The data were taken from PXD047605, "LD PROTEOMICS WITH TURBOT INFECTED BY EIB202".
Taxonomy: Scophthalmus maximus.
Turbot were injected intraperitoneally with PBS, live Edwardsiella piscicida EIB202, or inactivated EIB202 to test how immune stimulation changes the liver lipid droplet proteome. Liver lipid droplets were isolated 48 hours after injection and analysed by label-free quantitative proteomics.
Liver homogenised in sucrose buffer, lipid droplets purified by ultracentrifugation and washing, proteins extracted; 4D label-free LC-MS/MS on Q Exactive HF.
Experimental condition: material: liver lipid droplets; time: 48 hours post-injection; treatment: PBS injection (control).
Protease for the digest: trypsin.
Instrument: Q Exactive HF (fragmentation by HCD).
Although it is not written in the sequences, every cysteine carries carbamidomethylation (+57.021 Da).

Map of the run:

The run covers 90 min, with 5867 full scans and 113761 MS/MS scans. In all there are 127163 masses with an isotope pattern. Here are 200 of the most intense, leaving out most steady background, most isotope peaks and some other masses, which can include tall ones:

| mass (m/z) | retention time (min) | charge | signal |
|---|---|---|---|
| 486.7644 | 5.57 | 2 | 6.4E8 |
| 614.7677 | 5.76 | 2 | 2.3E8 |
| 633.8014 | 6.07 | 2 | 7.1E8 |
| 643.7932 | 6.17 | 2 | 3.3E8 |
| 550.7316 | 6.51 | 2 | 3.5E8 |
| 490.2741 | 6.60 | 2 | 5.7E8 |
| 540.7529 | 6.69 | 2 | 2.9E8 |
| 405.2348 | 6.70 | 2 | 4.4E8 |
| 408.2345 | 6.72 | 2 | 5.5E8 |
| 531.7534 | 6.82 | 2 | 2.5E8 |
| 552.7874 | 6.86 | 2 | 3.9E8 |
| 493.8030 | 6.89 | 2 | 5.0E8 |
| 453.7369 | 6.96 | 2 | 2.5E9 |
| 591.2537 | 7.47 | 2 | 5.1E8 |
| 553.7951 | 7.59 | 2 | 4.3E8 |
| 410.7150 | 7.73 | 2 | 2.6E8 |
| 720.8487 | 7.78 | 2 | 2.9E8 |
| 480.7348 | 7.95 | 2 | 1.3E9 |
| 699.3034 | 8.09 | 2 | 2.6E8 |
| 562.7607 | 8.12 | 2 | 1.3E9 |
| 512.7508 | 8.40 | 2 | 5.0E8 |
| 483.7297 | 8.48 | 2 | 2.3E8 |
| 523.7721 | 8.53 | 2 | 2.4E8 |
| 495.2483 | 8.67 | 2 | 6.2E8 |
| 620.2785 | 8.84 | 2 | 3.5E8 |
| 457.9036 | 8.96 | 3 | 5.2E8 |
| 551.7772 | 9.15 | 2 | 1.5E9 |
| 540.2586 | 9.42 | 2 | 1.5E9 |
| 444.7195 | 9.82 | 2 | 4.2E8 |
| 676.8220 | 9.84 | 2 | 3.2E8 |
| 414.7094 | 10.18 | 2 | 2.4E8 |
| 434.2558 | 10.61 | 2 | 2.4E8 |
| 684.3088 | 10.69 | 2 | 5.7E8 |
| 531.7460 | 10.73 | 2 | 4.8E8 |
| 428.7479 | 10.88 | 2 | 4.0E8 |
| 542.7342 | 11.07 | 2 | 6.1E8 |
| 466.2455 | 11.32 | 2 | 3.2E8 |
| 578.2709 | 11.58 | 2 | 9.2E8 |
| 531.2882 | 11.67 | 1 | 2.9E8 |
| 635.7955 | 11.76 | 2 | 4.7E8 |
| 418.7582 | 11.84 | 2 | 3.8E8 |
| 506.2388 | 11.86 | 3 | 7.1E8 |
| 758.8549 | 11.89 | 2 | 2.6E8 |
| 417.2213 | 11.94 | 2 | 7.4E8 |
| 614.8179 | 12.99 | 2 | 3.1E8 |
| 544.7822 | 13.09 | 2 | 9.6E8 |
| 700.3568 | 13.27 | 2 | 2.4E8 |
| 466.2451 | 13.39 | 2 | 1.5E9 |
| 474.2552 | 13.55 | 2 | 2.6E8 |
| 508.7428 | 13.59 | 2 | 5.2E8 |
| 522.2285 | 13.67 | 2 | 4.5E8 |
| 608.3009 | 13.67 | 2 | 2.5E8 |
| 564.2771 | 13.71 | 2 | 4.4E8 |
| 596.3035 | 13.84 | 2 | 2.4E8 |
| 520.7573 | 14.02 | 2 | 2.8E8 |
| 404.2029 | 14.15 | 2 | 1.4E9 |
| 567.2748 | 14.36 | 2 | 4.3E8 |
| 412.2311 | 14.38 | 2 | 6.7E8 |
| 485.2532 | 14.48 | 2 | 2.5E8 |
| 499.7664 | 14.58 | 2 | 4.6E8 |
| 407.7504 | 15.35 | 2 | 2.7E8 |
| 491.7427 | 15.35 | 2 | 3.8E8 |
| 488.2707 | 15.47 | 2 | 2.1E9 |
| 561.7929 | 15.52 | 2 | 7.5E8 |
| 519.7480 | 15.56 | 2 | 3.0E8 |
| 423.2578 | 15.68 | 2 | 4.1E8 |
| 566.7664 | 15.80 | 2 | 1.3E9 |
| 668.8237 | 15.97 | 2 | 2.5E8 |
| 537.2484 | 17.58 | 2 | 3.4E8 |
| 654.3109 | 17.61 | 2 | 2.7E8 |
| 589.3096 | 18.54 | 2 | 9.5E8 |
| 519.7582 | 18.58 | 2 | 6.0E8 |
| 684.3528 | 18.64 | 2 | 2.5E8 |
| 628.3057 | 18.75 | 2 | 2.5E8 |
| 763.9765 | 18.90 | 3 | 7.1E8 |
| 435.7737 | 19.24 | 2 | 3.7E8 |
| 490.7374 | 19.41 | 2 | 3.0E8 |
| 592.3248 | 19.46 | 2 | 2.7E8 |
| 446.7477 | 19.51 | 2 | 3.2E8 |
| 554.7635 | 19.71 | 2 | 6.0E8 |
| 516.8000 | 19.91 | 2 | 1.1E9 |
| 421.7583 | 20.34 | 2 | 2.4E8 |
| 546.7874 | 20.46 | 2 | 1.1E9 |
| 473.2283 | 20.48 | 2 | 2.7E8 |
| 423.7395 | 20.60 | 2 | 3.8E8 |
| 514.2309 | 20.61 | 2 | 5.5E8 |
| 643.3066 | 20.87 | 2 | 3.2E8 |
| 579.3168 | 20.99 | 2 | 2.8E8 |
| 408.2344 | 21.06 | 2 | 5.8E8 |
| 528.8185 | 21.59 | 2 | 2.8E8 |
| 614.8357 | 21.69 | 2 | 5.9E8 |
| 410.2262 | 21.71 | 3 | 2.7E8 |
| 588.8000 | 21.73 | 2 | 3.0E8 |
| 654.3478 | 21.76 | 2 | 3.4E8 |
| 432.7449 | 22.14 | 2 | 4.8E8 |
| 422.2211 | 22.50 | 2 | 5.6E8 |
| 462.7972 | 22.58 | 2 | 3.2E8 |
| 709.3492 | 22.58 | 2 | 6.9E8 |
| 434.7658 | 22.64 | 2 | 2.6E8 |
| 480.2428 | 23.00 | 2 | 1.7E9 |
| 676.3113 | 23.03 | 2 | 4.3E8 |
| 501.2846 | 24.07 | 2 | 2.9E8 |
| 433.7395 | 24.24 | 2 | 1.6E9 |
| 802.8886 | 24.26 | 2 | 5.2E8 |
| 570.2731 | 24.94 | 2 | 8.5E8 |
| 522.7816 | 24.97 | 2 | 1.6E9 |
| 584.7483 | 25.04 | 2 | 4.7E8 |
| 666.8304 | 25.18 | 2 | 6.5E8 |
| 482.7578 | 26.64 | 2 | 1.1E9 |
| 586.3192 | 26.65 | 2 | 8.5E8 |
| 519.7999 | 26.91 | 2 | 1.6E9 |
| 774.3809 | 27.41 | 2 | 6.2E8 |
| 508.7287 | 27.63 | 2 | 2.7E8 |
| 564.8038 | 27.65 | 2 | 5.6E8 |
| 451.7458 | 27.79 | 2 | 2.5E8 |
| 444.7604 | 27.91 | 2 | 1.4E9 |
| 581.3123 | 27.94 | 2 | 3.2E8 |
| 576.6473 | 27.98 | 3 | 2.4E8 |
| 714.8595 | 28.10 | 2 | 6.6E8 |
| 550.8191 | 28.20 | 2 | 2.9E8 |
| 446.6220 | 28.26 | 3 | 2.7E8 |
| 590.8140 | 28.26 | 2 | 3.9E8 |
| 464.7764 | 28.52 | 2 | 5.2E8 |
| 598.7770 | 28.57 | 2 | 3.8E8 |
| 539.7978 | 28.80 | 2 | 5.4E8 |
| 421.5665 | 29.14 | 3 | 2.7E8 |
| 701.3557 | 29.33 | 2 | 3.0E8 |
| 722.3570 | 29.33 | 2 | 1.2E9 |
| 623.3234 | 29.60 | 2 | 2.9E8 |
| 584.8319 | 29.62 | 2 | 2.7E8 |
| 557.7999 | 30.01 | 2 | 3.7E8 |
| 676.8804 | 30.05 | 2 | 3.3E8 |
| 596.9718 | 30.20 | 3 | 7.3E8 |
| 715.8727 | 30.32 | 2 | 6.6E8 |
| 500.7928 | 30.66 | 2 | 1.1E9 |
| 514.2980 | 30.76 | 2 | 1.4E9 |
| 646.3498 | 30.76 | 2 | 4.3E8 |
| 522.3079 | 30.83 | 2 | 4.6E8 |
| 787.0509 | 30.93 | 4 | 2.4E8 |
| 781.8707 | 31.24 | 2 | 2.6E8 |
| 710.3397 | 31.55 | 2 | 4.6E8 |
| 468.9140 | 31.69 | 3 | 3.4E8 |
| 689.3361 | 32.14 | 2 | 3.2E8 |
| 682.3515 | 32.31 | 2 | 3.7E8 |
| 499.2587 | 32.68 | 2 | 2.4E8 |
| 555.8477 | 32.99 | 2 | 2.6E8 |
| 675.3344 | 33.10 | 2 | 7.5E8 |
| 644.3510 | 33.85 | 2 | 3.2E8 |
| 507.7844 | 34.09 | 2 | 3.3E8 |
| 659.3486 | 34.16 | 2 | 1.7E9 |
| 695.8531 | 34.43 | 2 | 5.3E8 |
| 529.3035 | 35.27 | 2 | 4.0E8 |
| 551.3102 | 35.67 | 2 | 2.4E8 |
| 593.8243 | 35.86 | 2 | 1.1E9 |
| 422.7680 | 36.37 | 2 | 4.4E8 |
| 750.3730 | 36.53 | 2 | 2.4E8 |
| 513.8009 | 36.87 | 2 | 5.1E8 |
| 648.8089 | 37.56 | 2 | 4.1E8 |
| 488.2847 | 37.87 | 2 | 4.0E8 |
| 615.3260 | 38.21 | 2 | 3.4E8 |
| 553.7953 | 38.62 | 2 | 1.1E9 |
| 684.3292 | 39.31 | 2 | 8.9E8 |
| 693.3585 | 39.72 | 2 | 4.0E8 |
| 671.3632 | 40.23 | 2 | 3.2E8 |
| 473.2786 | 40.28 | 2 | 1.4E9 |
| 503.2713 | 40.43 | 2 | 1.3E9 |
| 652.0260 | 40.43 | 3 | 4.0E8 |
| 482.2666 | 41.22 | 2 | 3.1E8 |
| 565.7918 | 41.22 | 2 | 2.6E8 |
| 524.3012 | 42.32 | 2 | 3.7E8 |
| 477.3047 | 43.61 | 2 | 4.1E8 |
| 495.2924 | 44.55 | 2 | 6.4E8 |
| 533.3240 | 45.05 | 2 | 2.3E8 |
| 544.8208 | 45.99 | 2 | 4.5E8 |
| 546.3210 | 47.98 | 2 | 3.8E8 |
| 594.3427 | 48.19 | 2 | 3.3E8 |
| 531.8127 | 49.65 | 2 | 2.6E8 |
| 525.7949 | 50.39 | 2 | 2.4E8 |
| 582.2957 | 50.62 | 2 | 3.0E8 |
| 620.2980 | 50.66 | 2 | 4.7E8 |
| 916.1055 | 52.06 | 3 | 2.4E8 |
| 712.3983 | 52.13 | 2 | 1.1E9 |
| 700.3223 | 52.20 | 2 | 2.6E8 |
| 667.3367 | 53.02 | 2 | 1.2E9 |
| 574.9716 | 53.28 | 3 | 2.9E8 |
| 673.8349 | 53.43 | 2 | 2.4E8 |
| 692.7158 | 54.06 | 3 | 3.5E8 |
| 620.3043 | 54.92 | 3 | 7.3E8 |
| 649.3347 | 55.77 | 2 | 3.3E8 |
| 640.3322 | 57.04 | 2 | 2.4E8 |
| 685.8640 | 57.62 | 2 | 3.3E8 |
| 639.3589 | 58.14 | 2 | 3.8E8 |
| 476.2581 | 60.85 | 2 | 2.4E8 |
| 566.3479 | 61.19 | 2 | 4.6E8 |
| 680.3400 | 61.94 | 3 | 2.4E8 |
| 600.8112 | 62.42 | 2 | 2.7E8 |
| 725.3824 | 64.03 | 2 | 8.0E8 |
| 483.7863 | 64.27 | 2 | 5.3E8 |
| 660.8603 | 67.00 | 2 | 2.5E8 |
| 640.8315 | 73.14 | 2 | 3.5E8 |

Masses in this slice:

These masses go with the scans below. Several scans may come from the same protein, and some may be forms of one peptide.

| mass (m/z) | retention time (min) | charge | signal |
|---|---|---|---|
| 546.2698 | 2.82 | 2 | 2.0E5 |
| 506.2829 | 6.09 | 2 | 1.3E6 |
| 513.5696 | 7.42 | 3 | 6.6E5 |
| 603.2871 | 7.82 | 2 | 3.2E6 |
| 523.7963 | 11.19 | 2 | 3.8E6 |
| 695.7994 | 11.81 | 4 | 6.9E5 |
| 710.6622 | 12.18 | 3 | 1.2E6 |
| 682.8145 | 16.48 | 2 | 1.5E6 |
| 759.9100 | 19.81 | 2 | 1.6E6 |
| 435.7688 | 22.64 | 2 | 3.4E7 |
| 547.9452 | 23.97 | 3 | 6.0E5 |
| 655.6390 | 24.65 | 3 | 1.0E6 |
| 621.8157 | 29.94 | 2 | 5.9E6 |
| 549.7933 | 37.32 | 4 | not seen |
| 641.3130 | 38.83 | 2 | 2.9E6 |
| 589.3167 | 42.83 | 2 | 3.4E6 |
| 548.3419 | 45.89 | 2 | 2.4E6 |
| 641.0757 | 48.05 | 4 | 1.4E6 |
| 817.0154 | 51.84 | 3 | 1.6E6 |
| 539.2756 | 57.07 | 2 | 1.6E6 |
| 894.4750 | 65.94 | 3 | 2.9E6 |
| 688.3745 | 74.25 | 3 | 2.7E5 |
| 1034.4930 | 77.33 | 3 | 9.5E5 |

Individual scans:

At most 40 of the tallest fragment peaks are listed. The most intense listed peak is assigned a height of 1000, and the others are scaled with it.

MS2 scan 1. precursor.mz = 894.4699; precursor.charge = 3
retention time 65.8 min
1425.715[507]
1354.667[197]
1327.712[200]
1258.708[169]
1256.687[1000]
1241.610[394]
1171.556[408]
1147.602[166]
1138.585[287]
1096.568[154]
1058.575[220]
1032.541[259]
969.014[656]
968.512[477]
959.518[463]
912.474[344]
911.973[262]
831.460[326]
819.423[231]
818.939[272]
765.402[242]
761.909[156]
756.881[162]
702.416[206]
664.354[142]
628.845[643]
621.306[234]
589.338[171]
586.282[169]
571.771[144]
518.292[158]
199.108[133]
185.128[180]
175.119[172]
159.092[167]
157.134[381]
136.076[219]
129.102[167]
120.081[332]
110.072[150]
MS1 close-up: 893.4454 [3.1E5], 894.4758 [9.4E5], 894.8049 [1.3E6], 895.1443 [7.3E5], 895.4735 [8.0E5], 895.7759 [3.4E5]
Best match: ALGGGNYTGHVDVLAPTVQELATLER
Certainty: high
Interpreted peaks: 110.072 (H immonium) | 136.076 (Y immonium) | 157.134 (a2) | 175.119 (y1) | 185.128 (b2) | 199.108 (int. PT) | 518.292 (y4) | 571.771 (b12++) | 589.338 (y5) | 621.306 (b13++) | 628.845 (y11++) | 664.354 (y12++) | 702.416 (y6) | 818.939 (y15-H2O++) | 831.460 (y7) | 959.518 (y8) | 1058.575 (y9) | 1241.610 (b13) | 1256.687 (y11) | 1327.712 (y12) | 1354.667 (b14) | 1425.715 (b15)

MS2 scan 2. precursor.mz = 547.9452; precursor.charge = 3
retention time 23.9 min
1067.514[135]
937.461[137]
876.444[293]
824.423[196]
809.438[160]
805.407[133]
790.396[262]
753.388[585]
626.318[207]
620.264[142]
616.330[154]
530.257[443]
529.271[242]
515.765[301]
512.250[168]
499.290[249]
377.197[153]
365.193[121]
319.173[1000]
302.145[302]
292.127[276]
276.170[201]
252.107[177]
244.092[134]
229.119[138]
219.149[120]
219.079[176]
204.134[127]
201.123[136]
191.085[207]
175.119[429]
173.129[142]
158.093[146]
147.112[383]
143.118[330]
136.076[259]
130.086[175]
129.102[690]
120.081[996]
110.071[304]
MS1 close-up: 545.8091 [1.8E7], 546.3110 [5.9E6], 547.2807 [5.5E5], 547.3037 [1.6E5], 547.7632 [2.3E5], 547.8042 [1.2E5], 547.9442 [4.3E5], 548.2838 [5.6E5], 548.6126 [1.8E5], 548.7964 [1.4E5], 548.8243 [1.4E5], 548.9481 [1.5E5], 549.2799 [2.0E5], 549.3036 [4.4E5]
Best match: SGFVALDQAPEGHSVK
Certainty: high
Interpreted peaks: 110.071 (H immonium) | 120.081 (F immonium) | 129.102 (y1-H2O) | 130.086 (y1-NH3) | 147.112 (y1) | 292.127 (b3) | 377.197 (y7++) | 626.318 (y12++) | 753.388 (y7) | 824.423 (y8) | 1067.514 (y10)

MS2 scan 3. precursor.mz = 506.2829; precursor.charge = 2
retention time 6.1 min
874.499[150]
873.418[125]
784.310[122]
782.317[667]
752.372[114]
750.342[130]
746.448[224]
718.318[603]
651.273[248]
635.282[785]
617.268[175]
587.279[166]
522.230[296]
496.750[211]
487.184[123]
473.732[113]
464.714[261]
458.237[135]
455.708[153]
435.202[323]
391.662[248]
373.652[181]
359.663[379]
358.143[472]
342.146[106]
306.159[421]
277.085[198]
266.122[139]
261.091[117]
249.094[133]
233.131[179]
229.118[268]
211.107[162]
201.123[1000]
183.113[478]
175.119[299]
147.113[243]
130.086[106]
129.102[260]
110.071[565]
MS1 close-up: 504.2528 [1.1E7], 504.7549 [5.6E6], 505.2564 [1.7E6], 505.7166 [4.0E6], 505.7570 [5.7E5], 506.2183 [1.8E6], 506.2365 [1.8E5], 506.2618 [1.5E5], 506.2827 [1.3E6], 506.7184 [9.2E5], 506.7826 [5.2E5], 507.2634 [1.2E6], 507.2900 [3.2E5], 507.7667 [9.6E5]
Best match: HQASISQLK
Certainty: very high
Interpreted peaks: 110.071 (H immonium) | 129.102 (y1-H2O) | 130.086 (y1-NH3) | 147.113 (y1) | 249.094 (b2-NH3) | 266.122 (b2) | 746.448 (y7) | 752.372 (b7) | 874.499 (y8)

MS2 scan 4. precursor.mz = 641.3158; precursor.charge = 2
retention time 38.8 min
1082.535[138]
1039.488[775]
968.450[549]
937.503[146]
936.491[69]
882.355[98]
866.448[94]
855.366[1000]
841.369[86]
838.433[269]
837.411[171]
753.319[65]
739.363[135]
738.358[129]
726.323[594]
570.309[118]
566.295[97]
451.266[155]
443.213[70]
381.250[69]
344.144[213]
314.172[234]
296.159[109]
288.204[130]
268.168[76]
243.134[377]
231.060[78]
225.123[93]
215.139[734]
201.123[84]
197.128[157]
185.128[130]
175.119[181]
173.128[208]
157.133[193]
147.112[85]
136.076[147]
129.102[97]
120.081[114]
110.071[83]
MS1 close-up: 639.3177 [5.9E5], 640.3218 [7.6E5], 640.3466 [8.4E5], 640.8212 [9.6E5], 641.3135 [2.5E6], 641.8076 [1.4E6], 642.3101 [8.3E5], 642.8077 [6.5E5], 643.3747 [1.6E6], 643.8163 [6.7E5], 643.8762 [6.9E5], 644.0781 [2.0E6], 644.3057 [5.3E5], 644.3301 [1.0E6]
Best match: ELALECDYIR
Certainty: high
Interpreted peaks: 136.076 (Y immonium) | 157.133 (int. LA-CO) | 175.119 (y1) | 185.128 (int. LA) | 215.139 (a2) | 225.123 (b2-H2O) | 243.134 (b2) | 288.204 (y2) | 296.159 (b3-H2O) | 314.172 (b3) | 451.266 (y3) | 566.295 (y4) | 726.323 (y5) | 855.366 (y6) | 968.450 (y7) | 1039.488 (y8)

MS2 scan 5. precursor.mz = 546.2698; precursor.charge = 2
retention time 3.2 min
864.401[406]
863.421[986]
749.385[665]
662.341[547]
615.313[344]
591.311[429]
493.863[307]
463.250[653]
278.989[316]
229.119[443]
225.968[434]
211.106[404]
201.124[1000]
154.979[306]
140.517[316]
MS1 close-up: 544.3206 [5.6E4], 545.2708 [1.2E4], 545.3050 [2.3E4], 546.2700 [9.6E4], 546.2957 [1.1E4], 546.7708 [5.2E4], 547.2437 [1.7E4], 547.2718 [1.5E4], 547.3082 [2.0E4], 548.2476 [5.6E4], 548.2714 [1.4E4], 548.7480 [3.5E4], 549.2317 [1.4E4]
Best match: EVNSAQTGSAK
Certainty: very high
Interpreted peaks: 201.124 (a2) | 211.106 (b2-H2O) | 229.119 (b2) | 463.250 (y5) | 591.311 (y6) | 662.341 (y7) | 749.385 (y8) | 863.421 (y9)

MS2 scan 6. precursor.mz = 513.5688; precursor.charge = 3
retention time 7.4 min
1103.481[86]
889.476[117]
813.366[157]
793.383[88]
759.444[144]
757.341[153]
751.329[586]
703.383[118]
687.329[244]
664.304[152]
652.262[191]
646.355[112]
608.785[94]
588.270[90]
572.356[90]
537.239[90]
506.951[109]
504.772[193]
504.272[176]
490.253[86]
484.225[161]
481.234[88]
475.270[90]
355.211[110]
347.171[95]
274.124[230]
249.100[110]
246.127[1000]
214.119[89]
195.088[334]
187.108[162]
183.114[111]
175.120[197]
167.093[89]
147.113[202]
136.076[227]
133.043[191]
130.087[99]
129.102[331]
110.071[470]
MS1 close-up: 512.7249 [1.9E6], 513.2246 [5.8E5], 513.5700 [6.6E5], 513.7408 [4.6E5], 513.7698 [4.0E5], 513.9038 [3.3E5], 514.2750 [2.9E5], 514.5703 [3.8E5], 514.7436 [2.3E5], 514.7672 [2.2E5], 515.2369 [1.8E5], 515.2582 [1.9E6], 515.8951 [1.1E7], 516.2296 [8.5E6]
Best match: GHQLSCVCLHGDR
Certainty: very high
Interpreted peaks: 110.071 (H immonium) | 133.043 (C(cam) immonium) | 167.093 (a2) | 175.120 (y1) | 195.088 (b2) | 347.171 (y3) | 484.225 (y4) | 588.270 (b10-NH3++) | 608.785 (y10++) | 664.304 (y11-NH3++) | 757.341 (y6) | 1103.481 (y9)

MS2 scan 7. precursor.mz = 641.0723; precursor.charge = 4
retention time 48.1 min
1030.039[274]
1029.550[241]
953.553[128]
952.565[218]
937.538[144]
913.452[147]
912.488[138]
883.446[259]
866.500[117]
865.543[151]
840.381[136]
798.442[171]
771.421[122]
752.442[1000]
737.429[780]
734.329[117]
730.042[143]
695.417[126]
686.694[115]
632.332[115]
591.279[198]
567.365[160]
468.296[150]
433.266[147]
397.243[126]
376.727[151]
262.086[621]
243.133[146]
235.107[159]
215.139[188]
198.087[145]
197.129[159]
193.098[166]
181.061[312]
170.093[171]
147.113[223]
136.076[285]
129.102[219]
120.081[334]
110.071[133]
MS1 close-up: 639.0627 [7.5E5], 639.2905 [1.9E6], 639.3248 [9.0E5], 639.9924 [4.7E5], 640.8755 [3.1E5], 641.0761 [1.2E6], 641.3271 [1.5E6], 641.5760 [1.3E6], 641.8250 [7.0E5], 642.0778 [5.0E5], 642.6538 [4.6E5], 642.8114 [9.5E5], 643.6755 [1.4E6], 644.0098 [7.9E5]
Best match: NM(ox)LESFEERPFAAASIGQVHLAK
Certainty: high
Interpreted peaks: 110.071 (H immonium) | 120.081 (F immonium) | 129.102 (y1-H2O) | 147.113 (y1) | 198.087 (b2-CH4SO) | 215.139 (int. LE-CO) | 235.107 (int. SF) | 243.133 (int. LE) | 262.086 (b2) | 376.727 (y7++) | 433.266 (y8++) | 468.296 (y4) | 567.365 (y5) | 686.694 (y19+++) | 695.417 (y6) | 734.329 (b12++) | 752.442 (y7) | 840.381 (b15-NH3++) | 912.488 (y17++) | 952.565 (y9) | 1029.550 (y19++)

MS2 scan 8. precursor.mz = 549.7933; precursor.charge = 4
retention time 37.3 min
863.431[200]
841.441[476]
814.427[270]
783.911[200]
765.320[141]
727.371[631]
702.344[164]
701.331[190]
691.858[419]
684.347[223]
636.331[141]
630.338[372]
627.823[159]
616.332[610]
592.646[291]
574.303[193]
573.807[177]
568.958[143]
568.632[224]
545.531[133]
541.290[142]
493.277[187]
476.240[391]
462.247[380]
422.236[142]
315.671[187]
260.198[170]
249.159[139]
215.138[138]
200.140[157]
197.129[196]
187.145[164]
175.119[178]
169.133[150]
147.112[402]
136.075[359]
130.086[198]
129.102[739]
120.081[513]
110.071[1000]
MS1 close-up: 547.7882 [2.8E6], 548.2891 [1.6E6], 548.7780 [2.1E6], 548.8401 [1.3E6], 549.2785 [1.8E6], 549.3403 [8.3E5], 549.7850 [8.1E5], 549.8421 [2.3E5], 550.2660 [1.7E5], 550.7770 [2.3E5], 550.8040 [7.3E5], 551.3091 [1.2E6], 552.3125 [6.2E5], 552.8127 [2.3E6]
Best match: FDRPGQLHVGFQAIHAFQK
Certainty: very high
Interpreted peaks: 110.071 (H immonium) | 120.081 (F immonium) | 129.102 (y1-H2O) | 130.086 (y1-NH3) | 147.112 (y1) | 315.671 (y5++) | 422.236 (y3) | 476.240 (b8++) | 493.277 (y4) | 545.531 (parent-NH3++++) | 568.632 (b15+++) | 573.807 (y10++) | 627.823 (b11++) | 630.338 (y5) | 691.858 (b12++) | 701.331 (b6) | 727.371 (b13++) | 783.911 (b14++) | 814.427 (b7)

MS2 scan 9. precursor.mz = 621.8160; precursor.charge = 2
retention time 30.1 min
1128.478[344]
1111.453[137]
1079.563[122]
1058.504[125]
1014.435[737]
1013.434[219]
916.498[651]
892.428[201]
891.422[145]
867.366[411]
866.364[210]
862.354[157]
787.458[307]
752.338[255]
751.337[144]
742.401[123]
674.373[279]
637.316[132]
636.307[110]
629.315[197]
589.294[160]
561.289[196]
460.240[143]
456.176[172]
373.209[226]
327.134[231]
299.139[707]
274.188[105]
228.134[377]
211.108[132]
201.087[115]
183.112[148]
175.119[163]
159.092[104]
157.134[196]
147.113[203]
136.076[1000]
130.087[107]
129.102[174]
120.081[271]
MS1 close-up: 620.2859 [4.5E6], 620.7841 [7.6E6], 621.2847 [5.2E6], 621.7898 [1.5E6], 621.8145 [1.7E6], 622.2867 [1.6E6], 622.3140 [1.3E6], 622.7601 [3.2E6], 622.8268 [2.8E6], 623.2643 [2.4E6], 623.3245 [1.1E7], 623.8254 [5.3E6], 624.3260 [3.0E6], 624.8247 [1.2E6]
Best match: ALNSDLGPNWR
Certainty: high
Interpreted peaks: 157.134 (a2) | 159.092 (W immonium) | 175.119 (y1) | 629.315 (y5) | 742.401 (y6) | 1058.504 (y9)

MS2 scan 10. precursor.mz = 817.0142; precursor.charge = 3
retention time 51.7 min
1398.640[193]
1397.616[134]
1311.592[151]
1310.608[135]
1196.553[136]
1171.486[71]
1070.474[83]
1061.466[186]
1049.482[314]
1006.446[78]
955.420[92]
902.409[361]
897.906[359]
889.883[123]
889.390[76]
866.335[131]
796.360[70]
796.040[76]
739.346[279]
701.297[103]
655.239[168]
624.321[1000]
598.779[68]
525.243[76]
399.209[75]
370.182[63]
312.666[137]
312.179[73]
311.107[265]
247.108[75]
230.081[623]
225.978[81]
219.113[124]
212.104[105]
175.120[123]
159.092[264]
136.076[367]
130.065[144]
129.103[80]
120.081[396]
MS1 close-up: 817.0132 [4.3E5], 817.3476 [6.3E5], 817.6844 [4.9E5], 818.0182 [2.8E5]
Best match: YM(ox)QTDPNWSNFFYDPQSHR
Certainty: very high
Interpreted peaks: 120.081 (F immonium) | 136.076 (Y immonium) | 159.092 (W immonium) | 175.120 (y1) | 212.104 (int. PN) | 247.108 (b2-CH4SO) | 311.107 (b2) | 312.179 (y2) | 312.666 (y5++) | 370.182 (y6++) | 399.209 (y3) | 525.243 (y8++) | 598.779 (y9++) | 624.321 (y5) | 655.239 (b5) | 739.346 (y6) | 866.335 (b7) | 889.390 (y14-NH3++) | 897.906 (y14++) | 902.409 (y7) | 955.420 (y15++) | 1049.482 (y8) | 1061.466 (y17-NH3++) | 1196.553 (y9) | 1310.608 (y10) | 1397.616 (y11)

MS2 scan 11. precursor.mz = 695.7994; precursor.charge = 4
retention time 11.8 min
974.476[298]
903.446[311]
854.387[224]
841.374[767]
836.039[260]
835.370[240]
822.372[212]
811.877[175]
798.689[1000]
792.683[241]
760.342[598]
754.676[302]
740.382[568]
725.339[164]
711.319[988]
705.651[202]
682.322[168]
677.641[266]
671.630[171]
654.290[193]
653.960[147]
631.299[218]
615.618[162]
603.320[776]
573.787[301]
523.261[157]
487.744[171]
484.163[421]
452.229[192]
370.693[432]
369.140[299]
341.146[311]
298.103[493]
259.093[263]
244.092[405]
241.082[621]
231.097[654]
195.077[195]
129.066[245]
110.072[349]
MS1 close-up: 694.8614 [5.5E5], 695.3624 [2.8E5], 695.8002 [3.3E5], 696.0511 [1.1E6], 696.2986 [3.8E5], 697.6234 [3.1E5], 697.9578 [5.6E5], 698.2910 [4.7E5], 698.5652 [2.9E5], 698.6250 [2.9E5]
Best match: EEGADFTADHSGNSTDTAAYHSAAAGAR
Certainty: very high
Interpreted peaks: 110.072 (H immonium) | 129.066 (int. GA) | 231.097 (a2) | 241.082 (b2-H2O) | 244.092 (int. GAD) | 259.093 (b2) | 298.103 (b3-H2O) | 369.140 (b4-H2O) | 370.693 (y8++) | 452.229 (y9++) | 484.163 (b5-H2O) | 487.744 (y10++) | 523.261 (y11++) | 573.787 (y12++) | 603.320 (y7) | 615.618 (y19+++) | 631.299 (y13++) | 653.960 (y20+++) | 654.290 (y20+++ isotope) | 677.641 (y21+++) | 711.319 (y22+++) | 725.339 (y15++) | 740.382 (y8) | 760.342 (y23+++) | 798.689 (y24+++) | 822.372 (y25+++) | 841.374 (y26+++) | 854.387 (y18++) | 903.446 (y9) | 974.476 (y10)

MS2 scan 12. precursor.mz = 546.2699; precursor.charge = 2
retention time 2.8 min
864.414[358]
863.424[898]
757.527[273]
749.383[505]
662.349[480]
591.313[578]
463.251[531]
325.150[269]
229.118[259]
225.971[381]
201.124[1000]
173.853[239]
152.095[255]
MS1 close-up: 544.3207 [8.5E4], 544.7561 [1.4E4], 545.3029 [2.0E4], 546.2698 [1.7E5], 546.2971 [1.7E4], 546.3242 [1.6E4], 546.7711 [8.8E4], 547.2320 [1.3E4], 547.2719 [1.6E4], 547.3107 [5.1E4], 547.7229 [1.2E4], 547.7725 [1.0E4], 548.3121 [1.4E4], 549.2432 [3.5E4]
The same precursor as scan 5 and at about the same time. Recurring here: that scan's b2, y5, y6, y7, y8 and y9.
Best match: EVNSAQTGSAK
Certainty: very high
Interpreted peaks: 201.124 (a2) | 229.118 (b2) | 325.150 (b3-H2O) | 463.251 (y5) | 591.313 (y6) | 662.349 (y7) | 749.383 (y8) | 863.424 (y9)

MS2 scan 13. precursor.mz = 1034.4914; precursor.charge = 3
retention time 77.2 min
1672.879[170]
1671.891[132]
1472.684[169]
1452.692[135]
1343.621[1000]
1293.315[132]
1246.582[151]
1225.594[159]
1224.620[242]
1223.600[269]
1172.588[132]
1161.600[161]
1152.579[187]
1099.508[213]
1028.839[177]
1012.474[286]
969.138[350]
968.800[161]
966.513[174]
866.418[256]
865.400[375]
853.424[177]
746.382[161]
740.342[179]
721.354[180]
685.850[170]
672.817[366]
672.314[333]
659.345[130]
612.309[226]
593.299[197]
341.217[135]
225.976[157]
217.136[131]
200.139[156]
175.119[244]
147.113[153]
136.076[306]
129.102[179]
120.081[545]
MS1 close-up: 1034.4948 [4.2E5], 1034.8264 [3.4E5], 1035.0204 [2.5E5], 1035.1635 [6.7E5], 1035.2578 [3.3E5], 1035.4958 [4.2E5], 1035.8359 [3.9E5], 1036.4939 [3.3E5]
Best match: AHVDAVM(ox)ILGEAFASTEPFSFGSQSTTER
Certainty: very high
Interpreted peaks: 120.081 (F immonium) | 175.119 (y1) | 593.299 (b6) | 612.309 (b12++) | 672.314 (y12++) | 672.817 (y12++ isotope) | 685.850 (b13++) | 721.354 (y6) | 740.342 (b7) | 853.424 (b8) | 865.400 (y8) | 966.513 (b9) | 1012.474 (y9) | 1099.508 (y10) | 1152.579 (b11) | 1223.600 (b12) | 1246.582 (y11) | 1343.621 (y12) | 1472.684 (y13)

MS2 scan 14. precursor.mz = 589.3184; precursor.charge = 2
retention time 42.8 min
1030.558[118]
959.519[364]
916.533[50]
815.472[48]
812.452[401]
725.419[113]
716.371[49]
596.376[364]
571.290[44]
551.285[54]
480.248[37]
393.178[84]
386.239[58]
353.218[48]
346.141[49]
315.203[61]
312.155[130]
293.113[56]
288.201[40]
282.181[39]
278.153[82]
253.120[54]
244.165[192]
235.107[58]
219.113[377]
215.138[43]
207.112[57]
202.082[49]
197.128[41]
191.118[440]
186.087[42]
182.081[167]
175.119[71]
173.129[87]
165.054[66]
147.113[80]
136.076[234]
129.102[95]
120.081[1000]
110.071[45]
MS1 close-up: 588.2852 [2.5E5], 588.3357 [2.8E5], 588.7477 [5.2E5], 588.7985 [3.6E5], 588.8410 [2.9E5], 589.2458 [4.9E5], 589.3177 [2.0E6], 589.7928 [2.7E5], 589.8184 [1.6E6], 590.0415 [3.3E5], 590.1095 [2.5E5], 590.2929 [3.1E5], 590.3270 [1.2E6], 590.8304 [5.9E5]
Best match: FAFSEPIAAPK
Certainty: very high
Interpreted peaks: 120.081 (F immonium) | 129.102 (y1-H2O) | 147.113 (y1) | 191.118 (a2) | 207.112 (int. FS-CO) | 219.113 (b2) | 235.107 (int. FS) | 244.165 (y2) | 282.181 (int. PIA) | 315.203 (y3) | 353.218 (int. PIAA) | 386.239 (y4) | 596.376 (y6) | 725.419 (y7) | 812.452 (y8) | 959.519 (y9) | 1030.558 (y10)

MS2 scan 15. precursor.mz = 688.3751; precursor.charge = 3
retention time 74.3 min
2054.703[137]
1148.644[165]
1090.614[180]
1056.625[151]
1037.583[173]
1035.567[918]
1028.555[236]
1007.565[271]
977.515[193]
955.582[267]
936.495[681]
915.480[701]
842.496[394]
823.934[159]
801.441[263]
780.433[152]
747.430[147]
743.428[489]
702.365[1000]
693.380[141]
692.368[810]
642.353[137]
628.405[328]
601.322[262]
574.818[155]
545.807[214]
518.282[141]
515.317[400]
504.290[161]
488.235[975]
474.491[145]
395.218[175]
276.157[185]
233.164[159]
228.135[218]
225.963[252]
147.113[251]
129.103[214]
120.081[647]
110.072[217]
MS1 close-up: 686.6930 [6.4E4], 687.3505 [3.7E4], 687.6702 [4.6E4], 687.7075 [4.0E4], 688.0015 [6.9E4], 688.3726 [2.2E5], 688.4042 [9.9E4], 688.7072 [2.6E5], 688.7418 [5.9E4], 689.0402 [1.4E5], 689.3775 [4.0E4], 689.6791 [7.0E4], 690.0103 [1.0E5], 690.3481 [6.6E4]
Best match: GIDIHGVPFVINVTLPDEK
Certainty: very high
Interpreted peaks: 110.072 (H immonium) | 120.081 (F immonium) | 129.103 (y1-H2O) | 147.113 (y1) | 228.135 (int. IN) | 276.157 (y2) | 395.218 (b8++) | 488.235 (y4) | 518.282 (b10++) | 574.818 (b11++) | 601.322 (y5) | 692.368 (b7) | 702.365 (y6) | 801.441 (y7) | 823.934 (y15-H2O++) | 915.480 (y8) | 936.495 (b9) | 1028.555 (y9) | 1035.567 (b10) | 1148.644 (b11)
Another precursor seems to contribute: IFSPHVVNLTLVDLPGITK/3 at m/z 688.40, with 515.317 (y5) | 628.405 (y6) | 743.428 (y7) | 842.496 (y8) | 955.582 (y9) | 1007.565 (b9) | 1056.625 (y10)

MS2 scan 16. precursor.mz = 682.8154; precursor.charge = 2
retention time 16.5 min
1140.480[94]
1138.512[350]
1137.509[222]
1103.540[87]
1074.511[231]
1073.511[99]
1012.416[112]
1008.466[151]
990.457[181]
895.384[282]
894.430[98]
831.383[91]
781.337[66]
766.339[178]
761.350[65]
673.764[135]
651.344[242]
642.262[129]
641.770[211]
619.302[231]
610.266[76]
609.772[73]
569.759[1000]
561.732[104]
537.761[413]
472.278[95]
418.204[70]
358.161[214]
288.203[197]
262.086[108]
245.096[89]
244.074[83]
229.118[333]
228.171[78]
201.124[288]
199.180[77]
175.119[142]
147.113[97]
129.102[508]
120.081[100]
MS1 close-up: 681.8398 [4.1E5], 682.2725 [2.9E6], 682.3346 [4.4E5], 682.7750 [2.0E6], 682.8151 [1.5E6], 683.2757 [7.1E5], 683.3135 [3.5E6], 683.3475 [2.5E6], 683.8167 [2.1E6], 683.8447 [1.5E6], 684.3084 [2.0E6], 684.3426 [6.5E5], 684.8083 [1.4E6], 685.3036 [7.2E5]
Best match: CTITQCEPDIK
Certainty: high
Interpreted peaks: 129.102 (y1-H2O) | 147.113 (y1) | 244.074 (b2-H2O) | 262.086 (b2) | 472.278 (y4) | 761.350 (y6) | 990.457 (y8) | 1103.540 (y9)

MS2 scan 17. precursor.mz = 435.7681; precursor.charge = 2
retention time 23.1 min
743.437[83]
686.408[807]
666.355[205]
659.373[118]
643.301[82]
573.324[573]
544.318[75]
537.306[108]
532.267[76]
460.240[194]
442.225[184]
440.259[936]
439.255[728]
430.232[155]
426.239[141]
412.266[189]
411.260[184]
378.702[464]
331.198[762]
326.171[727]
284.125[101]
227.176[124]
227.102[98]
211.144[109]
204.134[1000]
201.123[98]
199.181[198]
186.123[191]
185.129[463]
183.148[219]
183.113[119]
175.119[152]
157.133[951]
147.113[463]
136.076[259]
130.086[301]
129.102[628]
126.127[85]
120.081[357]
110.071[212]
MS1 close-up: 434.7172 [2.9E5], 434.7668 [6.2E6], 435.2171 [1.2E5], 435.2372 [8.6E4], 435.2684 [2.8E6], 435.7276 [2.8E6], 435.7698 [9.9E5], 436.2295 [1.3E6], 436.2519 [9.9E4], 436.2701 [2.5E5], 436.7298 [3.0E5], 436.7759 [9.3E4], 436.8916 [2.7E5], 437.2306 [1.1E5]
Best match: ALIIEPSK
Certainty: very high
Interpreted peaks: 129.102 (y1-H2O) | 130.086 (y1-NH3) | 147.113 (y1) | 157.133 (a2) | 185.129 (b2) | 331.198 (y3) | 442.225 (y4-H2O) | 460.240 (y4) | 573.324 (y5) | 686.408 (y6)

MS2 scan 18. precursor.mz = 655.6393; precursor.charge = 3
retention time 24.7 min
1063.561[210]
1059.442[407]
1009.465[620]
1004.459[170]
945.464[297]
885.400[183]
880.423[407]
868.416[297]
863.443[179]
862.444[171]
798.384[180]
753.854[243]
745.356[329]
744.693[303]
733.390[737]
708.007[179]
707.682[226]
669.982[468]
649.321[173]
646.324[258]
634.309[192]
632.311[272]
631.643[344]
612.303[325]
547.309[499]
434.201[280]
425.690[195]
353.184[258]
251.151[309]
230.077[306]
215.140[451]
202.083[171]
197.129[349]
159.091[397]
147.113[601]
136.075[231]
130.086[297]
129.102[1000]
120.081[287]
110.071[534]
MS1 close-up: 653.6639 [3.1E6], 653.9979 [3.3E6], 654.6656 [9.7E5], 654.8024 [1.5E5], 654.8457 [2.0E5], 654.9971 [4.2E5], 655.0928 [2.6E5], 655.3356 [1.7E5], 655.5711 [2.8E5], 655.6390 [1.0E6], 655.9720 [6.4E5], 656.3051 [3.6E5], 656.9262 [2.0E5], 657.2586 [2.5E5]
Best match: DNTKPGANSAEM(ox)WSEAIK
Certainty: very high
Interpreted peaks: 129.102 (y1-H2O) | 130.086 (y1-NH3) | 147.113 (y1) | 159.091 (W immonium) | 202.083 (a2) | 230.077 (b2) | 434.201 (b9-H2O++) | 547.309 (y5) | 634.309 (parent-CH4SO+++) | 733.390 (y6) | 753.854 (y14++) | 868.416 (y16++) | 880.423 (y7) | 885.400 (b9) | 945.464 (y8-CH4SO) | 1009.465 (y8)

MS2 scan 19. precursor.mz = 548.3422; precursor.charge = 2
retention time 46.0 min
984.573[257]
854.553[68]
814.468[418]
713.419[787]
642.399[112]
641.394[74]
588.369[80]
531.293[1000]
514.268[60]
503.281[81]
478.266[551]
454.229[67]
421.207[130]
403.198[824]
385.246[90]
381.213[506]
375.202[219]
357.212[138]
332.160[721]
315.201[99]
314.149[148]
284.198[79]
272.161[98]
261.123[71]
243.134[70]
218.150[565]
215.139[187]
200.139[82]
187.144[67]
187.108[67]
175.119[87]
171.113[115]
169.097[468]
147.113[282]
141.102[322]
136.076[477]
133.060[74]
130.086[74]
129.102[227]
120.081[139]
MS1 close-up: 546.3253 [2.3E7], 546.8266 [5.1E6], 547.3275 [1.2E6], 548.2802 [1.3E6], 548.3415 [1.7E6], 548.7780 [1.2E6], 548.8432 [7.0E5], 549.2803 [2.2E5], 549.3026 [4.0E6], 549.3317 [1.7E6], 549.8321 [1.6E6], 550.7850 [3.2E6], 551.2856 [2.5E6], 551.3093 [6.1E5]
Best match: ELLVIGGVPAK
Certainty: high
Interpreted peaks: 129.102 (y1-H2O) | 130.086 (y1-NH3) | 147.113 (y1) | 200.139 (y2-H2O) | 215.139 (a2) | 218.150 (y2) | 243.134 (b2) | 315.201 (y3) | 641.394 (y7)

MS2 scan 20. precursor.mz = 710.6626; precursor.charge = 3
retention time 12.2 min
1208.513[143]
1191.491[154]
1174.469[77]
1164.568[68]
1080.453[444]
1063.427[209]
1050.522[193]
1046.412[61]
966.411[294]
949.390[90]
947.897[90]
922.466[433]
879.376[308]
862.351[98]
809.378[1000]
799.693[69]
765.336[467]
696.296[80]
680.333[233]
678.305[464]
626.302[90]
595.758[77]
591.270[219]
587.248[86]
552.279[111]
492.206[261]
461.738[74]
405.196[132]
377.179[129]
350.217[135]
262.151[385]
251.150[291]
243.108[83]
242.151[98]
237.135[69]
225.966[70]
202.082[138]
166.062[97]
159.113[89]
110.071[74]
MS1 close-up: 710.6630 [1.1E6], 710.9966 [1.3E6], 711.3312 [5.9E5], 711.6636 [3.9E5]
Best match: IHVSDQELQNSNSSVDDSR
Certainty: very high
Interpreted peaks: 110.071 (H immonium) | 202.082 (int. NS) | 237.135 (int. HV) | 242.151 (int. LQ) | 243.108 (int. QN) | 251.150 (b2) | 262.151 (y2) | 350.217 (b3) | 377.179 (y3) | 405.196 (b7++) | 461.738 (b8++) | 492.206 (y4) | 552.279 (b5) | 591.270 (y5) | 595.758 (y11-H2O++) | 626.302 (b11++) | 678.305 (y6) | 680.333 (b6) | 765.336 (y7) | 809.378 (b7) | 862.351 (y8-NH3) | 879.376 (y8) | 922.466 (b8) | 949.390 (y9-NH3) | 966.411 (y9) | 1050.522 (b9) | 1063.427 (y10-NH3) | 1080.453 (y10) | 1164.568 (b10) | 1191.491 (y11-NH3) | 1208.513 (y11)

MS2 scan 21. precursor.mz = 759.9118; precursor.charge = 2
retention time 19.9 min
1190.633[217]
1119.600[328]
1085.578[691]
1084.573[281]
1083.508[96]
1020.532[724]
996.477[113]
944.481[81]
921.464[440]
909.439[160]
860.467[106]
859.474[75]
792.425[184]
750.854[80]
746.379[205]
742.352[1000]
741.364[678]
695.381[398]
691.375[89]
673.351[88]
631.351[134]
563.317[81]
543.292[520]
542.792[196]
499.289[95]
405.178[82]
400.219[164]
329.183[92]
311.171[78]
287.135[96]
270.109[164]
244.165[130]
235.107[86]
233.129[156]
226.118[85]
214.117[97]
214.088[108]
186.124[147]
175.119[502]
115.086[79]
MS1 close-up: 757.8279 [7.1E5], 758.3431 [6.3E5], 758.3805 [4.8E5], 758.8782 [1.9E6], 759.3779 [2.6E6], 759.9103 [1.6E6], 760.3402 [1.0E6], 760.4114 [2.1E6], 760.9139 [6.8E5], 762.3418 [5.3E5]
Best match: LSQAVVETQSSTLR
Certainty: very high
Interpreted peaks: 175.119 (y1) | 287.135 (int. SQA) | 311.171 (b3-H2O) | 329.183 (b3) | 400.219 (b4) | 499.289 (b5) | 563.317 (y5) | 691.375 (y6) | 792.425 (y7) | 921.464 (y8) | 1020.532 (y9) | 1119.600 (y10) | 1190.633 (y11)

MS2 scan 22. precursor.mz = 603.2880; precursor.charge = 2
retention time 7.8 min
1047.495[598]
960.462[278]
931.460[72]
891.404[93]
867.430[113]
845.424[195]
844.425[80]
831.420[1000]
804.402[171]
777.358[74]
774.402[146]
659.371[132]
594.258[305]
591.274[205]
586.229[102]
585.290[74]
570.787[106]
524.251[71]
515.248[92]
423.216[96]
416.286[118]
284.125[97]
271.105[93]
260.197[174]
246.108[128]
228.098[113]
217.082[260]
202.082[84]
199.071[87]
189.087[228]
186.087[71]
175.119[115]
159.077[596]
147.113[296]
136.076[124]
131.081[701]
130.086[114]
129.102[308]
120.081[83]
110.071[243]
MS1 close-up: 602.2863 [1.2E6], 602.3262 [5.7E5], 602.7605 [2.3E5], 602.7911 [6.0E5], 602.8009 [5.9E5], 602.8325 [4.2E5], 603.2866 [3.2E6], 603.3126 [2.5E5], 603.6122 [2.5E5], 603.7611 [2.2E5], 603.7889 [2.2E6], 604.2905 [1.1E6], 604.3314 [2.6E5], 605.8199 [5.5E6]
Best match: SASEGDNEGVLK
Certainty: very high
Interpreted peaks: 129.102 (y1-H2O) | 130.086 (y1-NH3) | 131.081 (a2) | 147.113 (y1) | 159.077 (b2) | 189.087 (int. SE-CO) | 199.071 (int. SE-H2O) | 217.082 (int. SE) | 228.098 (b3-H2O) | 246.108 (b3) | 260.197 (y2) | 416.286 (y4) | 515.248 (y10-H2O++) | 524.251 (y10++) | 659.371 (y6) | 774.402 (y7) | 831.420 (y8) | 960.462 (y9) | 1047.495 (y10)

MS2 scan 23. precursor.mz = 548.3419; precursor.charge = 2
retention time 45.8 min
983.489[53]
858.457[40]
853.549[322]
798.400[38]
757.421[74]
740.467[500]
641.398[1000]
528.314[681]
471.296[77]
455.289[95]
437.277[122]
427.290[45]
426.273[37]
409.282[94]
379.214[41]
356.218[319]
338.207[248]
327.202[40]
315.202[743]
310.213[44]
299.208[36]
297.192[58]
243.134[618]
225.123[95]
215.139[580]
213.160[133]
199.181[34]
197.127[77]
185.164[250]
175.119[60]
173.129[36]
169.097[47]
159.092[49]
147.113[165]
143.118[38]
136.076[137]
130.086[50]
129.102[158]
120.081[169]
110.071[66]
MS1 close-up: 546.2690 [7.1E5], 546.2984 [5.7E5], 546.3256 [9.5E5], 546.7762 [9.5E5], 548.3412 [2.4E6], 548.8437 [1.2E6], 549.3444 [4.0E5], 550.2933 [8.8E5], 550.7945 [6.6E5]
The same precursor as scan 19 and at about the same time. Recurring here: scan 19's b2, y1, y3 and y7.
Best match: ELLVIGGVPAK
Certainty: very high
Interpreted peaks: 129.102 (y1-H2O) | 130.086 (y1-NH3) | 147.113 (y1) | 169.097 (int. PA) | 185.164 (int. LV-CO) | 197.127 (int. VP) | 213.160 (int. LV) | 215.139 (a2) | 225.123 (b2-H2O) | 243.134 (b2) | 297.192 (y3-H2O) | 315.202 (y3) | 327.202 (int. VIGG) | 338.207 (b3-H2O) | 356.218 (b3) | 427.290 (a4) | 437.277 (b4-H2O) | 455.289 (b4) | 471.296 (y5) | 528.314 (y6) | 641.398 (y7) | 740.467 (y8) | 853.549 (y9)

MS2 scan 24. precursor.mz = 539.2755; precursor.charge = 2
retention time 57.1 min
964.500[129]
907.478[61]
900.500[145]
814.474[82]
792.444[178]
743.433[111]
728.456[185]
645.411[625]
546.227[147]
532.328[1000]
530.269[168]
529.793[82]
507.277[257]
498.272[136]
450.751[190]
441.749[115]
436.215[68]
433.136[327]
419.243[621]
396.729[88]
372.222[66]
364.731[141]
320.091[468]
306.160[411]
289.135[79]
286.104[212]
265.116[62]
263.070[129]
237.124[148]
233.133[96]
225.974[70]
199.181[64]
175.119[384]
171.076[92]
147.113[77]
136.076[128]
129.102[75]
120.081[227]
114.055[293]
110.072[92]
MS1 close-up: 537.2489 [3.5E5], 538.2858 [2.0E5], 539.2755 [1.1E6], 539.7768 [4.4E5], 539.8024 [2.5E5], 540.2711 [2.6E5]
Best match: (ac)-AGDM(ox)ILLMR
Certainty: very high
Interpreted peaks: 114.055 (b1) | 171.076 (b2) | 175.119 (y1) | 263.070 (int. DM(ox)) | 286.104 (b3) | 289.135 (y2-NH3) | 306.160 (y2) | 320.091 (int. GDM(ox)) | 364.731 (y6-CH4SO++) | 396.729 (y6++) | 419.243 (y3) | 433.136 (b4) | 507.277 (parent-CH4SO++) | 530.269 (parent-H2O++) | 532.328 (y4) | 546.227 (b5) | 645.411 (y5) | 792.444 (y6) | 900.500 (y8-CH4SO) | 907.478 (y7) | 964.500 (y8)

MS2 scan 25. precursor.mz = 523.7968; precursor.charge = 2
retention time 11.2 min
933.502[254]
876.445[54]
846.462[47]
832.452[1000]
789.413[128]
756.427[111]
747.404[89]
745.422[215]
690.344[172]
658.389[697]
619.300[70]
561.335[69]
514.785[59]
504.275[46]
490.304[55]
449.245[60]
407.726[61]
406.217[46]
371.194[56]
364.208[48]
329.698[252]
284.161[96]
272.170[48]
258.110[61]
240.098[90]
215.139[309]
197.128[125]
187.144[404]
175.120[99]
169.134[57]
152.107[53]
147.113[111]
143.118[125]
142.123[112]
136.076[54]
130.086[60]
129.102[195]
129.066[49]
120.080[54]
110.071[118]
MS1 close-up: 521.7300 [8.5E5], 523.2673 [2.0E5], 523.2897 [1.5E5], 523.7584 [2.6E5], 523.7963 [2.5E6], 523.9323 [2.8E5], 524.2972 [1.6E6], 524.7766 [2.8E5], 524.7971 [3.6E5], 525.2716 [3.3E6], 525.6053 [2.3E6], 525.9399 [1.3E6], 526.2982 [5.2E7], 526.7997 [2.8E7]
Best match: LTSSPATTIR
Certainty: very high
Interpreted peaks: 175.120 (y1) | 187.144 (a2) | 197.128 (b2-H2O) | 215.139 (b2) | 284.161 (b3-H2O) | 329.698 (y6++) | 364.208 (y7-H2O++) | 371.194 (b4-H2O) | 407.726 (y8-H2O++) | 490.304 (y4) | 514.785 (parent-H2O++) | 561.335 (y5) | 658.389 (y6) | 745.422 (y7) | 832.452 (y8) | 933.502 (y9)

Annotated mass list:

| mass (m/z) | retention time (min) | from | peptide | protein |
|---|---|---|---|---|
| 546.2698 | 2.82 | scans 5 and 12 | EVNSAQTGSAK | E1 ubiquitin-activating enzyme (A0A6A4SLX8) |
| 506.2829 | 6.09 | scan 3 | HQASISQLK | Putative band 4.1-like protein 2-like (A0A2U9CT45) |
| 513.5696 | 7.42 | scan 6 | GHQLSCVCLHGDR | DDX1 |
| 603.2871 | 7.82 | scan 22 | SASEGDNEGVLK | coq8aa |
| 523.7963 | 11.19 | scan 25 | LTSSPATTIR | Putative band 4.1-like protein 2-like (A0A2U9CT45) |
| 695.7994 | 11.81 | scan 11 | EEGADFTADHSGNSTDTAAYHSAAAGAR | coq8aa |
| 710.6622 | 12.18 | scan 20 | IHVSDQELQNSNSSVDDSR | E1 ubiquitin-activating enzyme (A0A6A4SLX8) |
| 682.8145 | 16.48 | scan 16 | CTITQCEPDIK | DDX1 |
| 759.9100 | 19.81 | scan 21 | LSQAVVETQSSTLR | coq8aa |
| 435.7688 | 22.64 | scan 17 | ALIIEPSK | DDX1 |
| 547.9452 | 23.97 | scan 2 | SGFVALDQAPEGHSVK | DDX1 |
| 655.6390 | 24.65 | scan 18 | DNTKPGANSAEM(ox)WSEAIK | DDX1 |
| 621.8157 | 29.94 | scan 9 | ALNSDLGPNWR | coq8aa |
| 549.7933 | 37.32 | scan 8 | FDRPGQLHVGFQAIHAFQK | E1 ubiquitin-activating enzyme (A0A6A4SLX8) |
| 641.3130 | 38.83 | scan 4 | ELALECDYIR | coq8aa |
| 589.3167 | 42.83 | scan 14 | FAFSEPIAAPK | E1 ubiquitin-activating enzyme (A0A6A4SLX8) |
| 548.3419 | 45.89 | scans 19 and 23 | ELLVIGGVPAK | DDX1 |
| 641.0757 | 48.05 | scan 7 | NM(ox)LESFEERPFAAASIGQVHLAK | coq8aa |
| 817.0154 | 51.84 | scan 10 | YM(ox)QTDPNWSNFFYDPQSHR | coq8aa |
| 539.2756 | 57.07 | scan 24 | (ac)-AGDM(ox)ILLMR | coq8aa |
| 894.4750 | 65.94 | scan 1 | ALGGGNYTGHVDVLAPTVQELATLER | DDX1 |
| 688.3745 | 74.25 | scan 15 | GIDIHGVPFVINVTLPDEK | DDX1 |
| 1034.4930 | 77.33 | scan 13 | AHVDAVM(ox)ILGEAFASTEPFSFGSQSTTER | coq8aa |

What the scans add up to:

- Scans 1, 2, 6, 15, 16, 17, 18, 19 and 23: 8 peptides of ATP-dependent RNA helicase (DDX1, A0A2U9CTH4). These scans cover residues 253-268, 289-296, 320-330, 473-490, 537-549, 578-596, 668-678 and 695-720 of its 740 residues.
- Scans 3 and 25: 2 peptides of Putative band 4.1-like protein 2-like (SMAX5B_008222, A0A2U9CT45). These scans cover residues 525-533 and 554-563 of its 706 residues.
- Scans 4, 7, 9, 10, 11, 13, 21, 22 and 24: 9 peptides of Atypical kinase COQ8A, mitochondrial (coq8aa, A0A8D3DAV2). These scans cover residues 2-10, 15-28, 87-114, 330-363, 416-425, 499-517, 543-554 and 573-601 of its 669 residues.
- Scans 5, 8, 12, 14 and 20: 4 peptides of E1 ubiquitin-activating enzyme (F2P81_011538, A0A6A4SLX8). These scans cover residues 1056-1074, 1097-1107, 1540-1558 and 1666-1676 of its 1790 residues.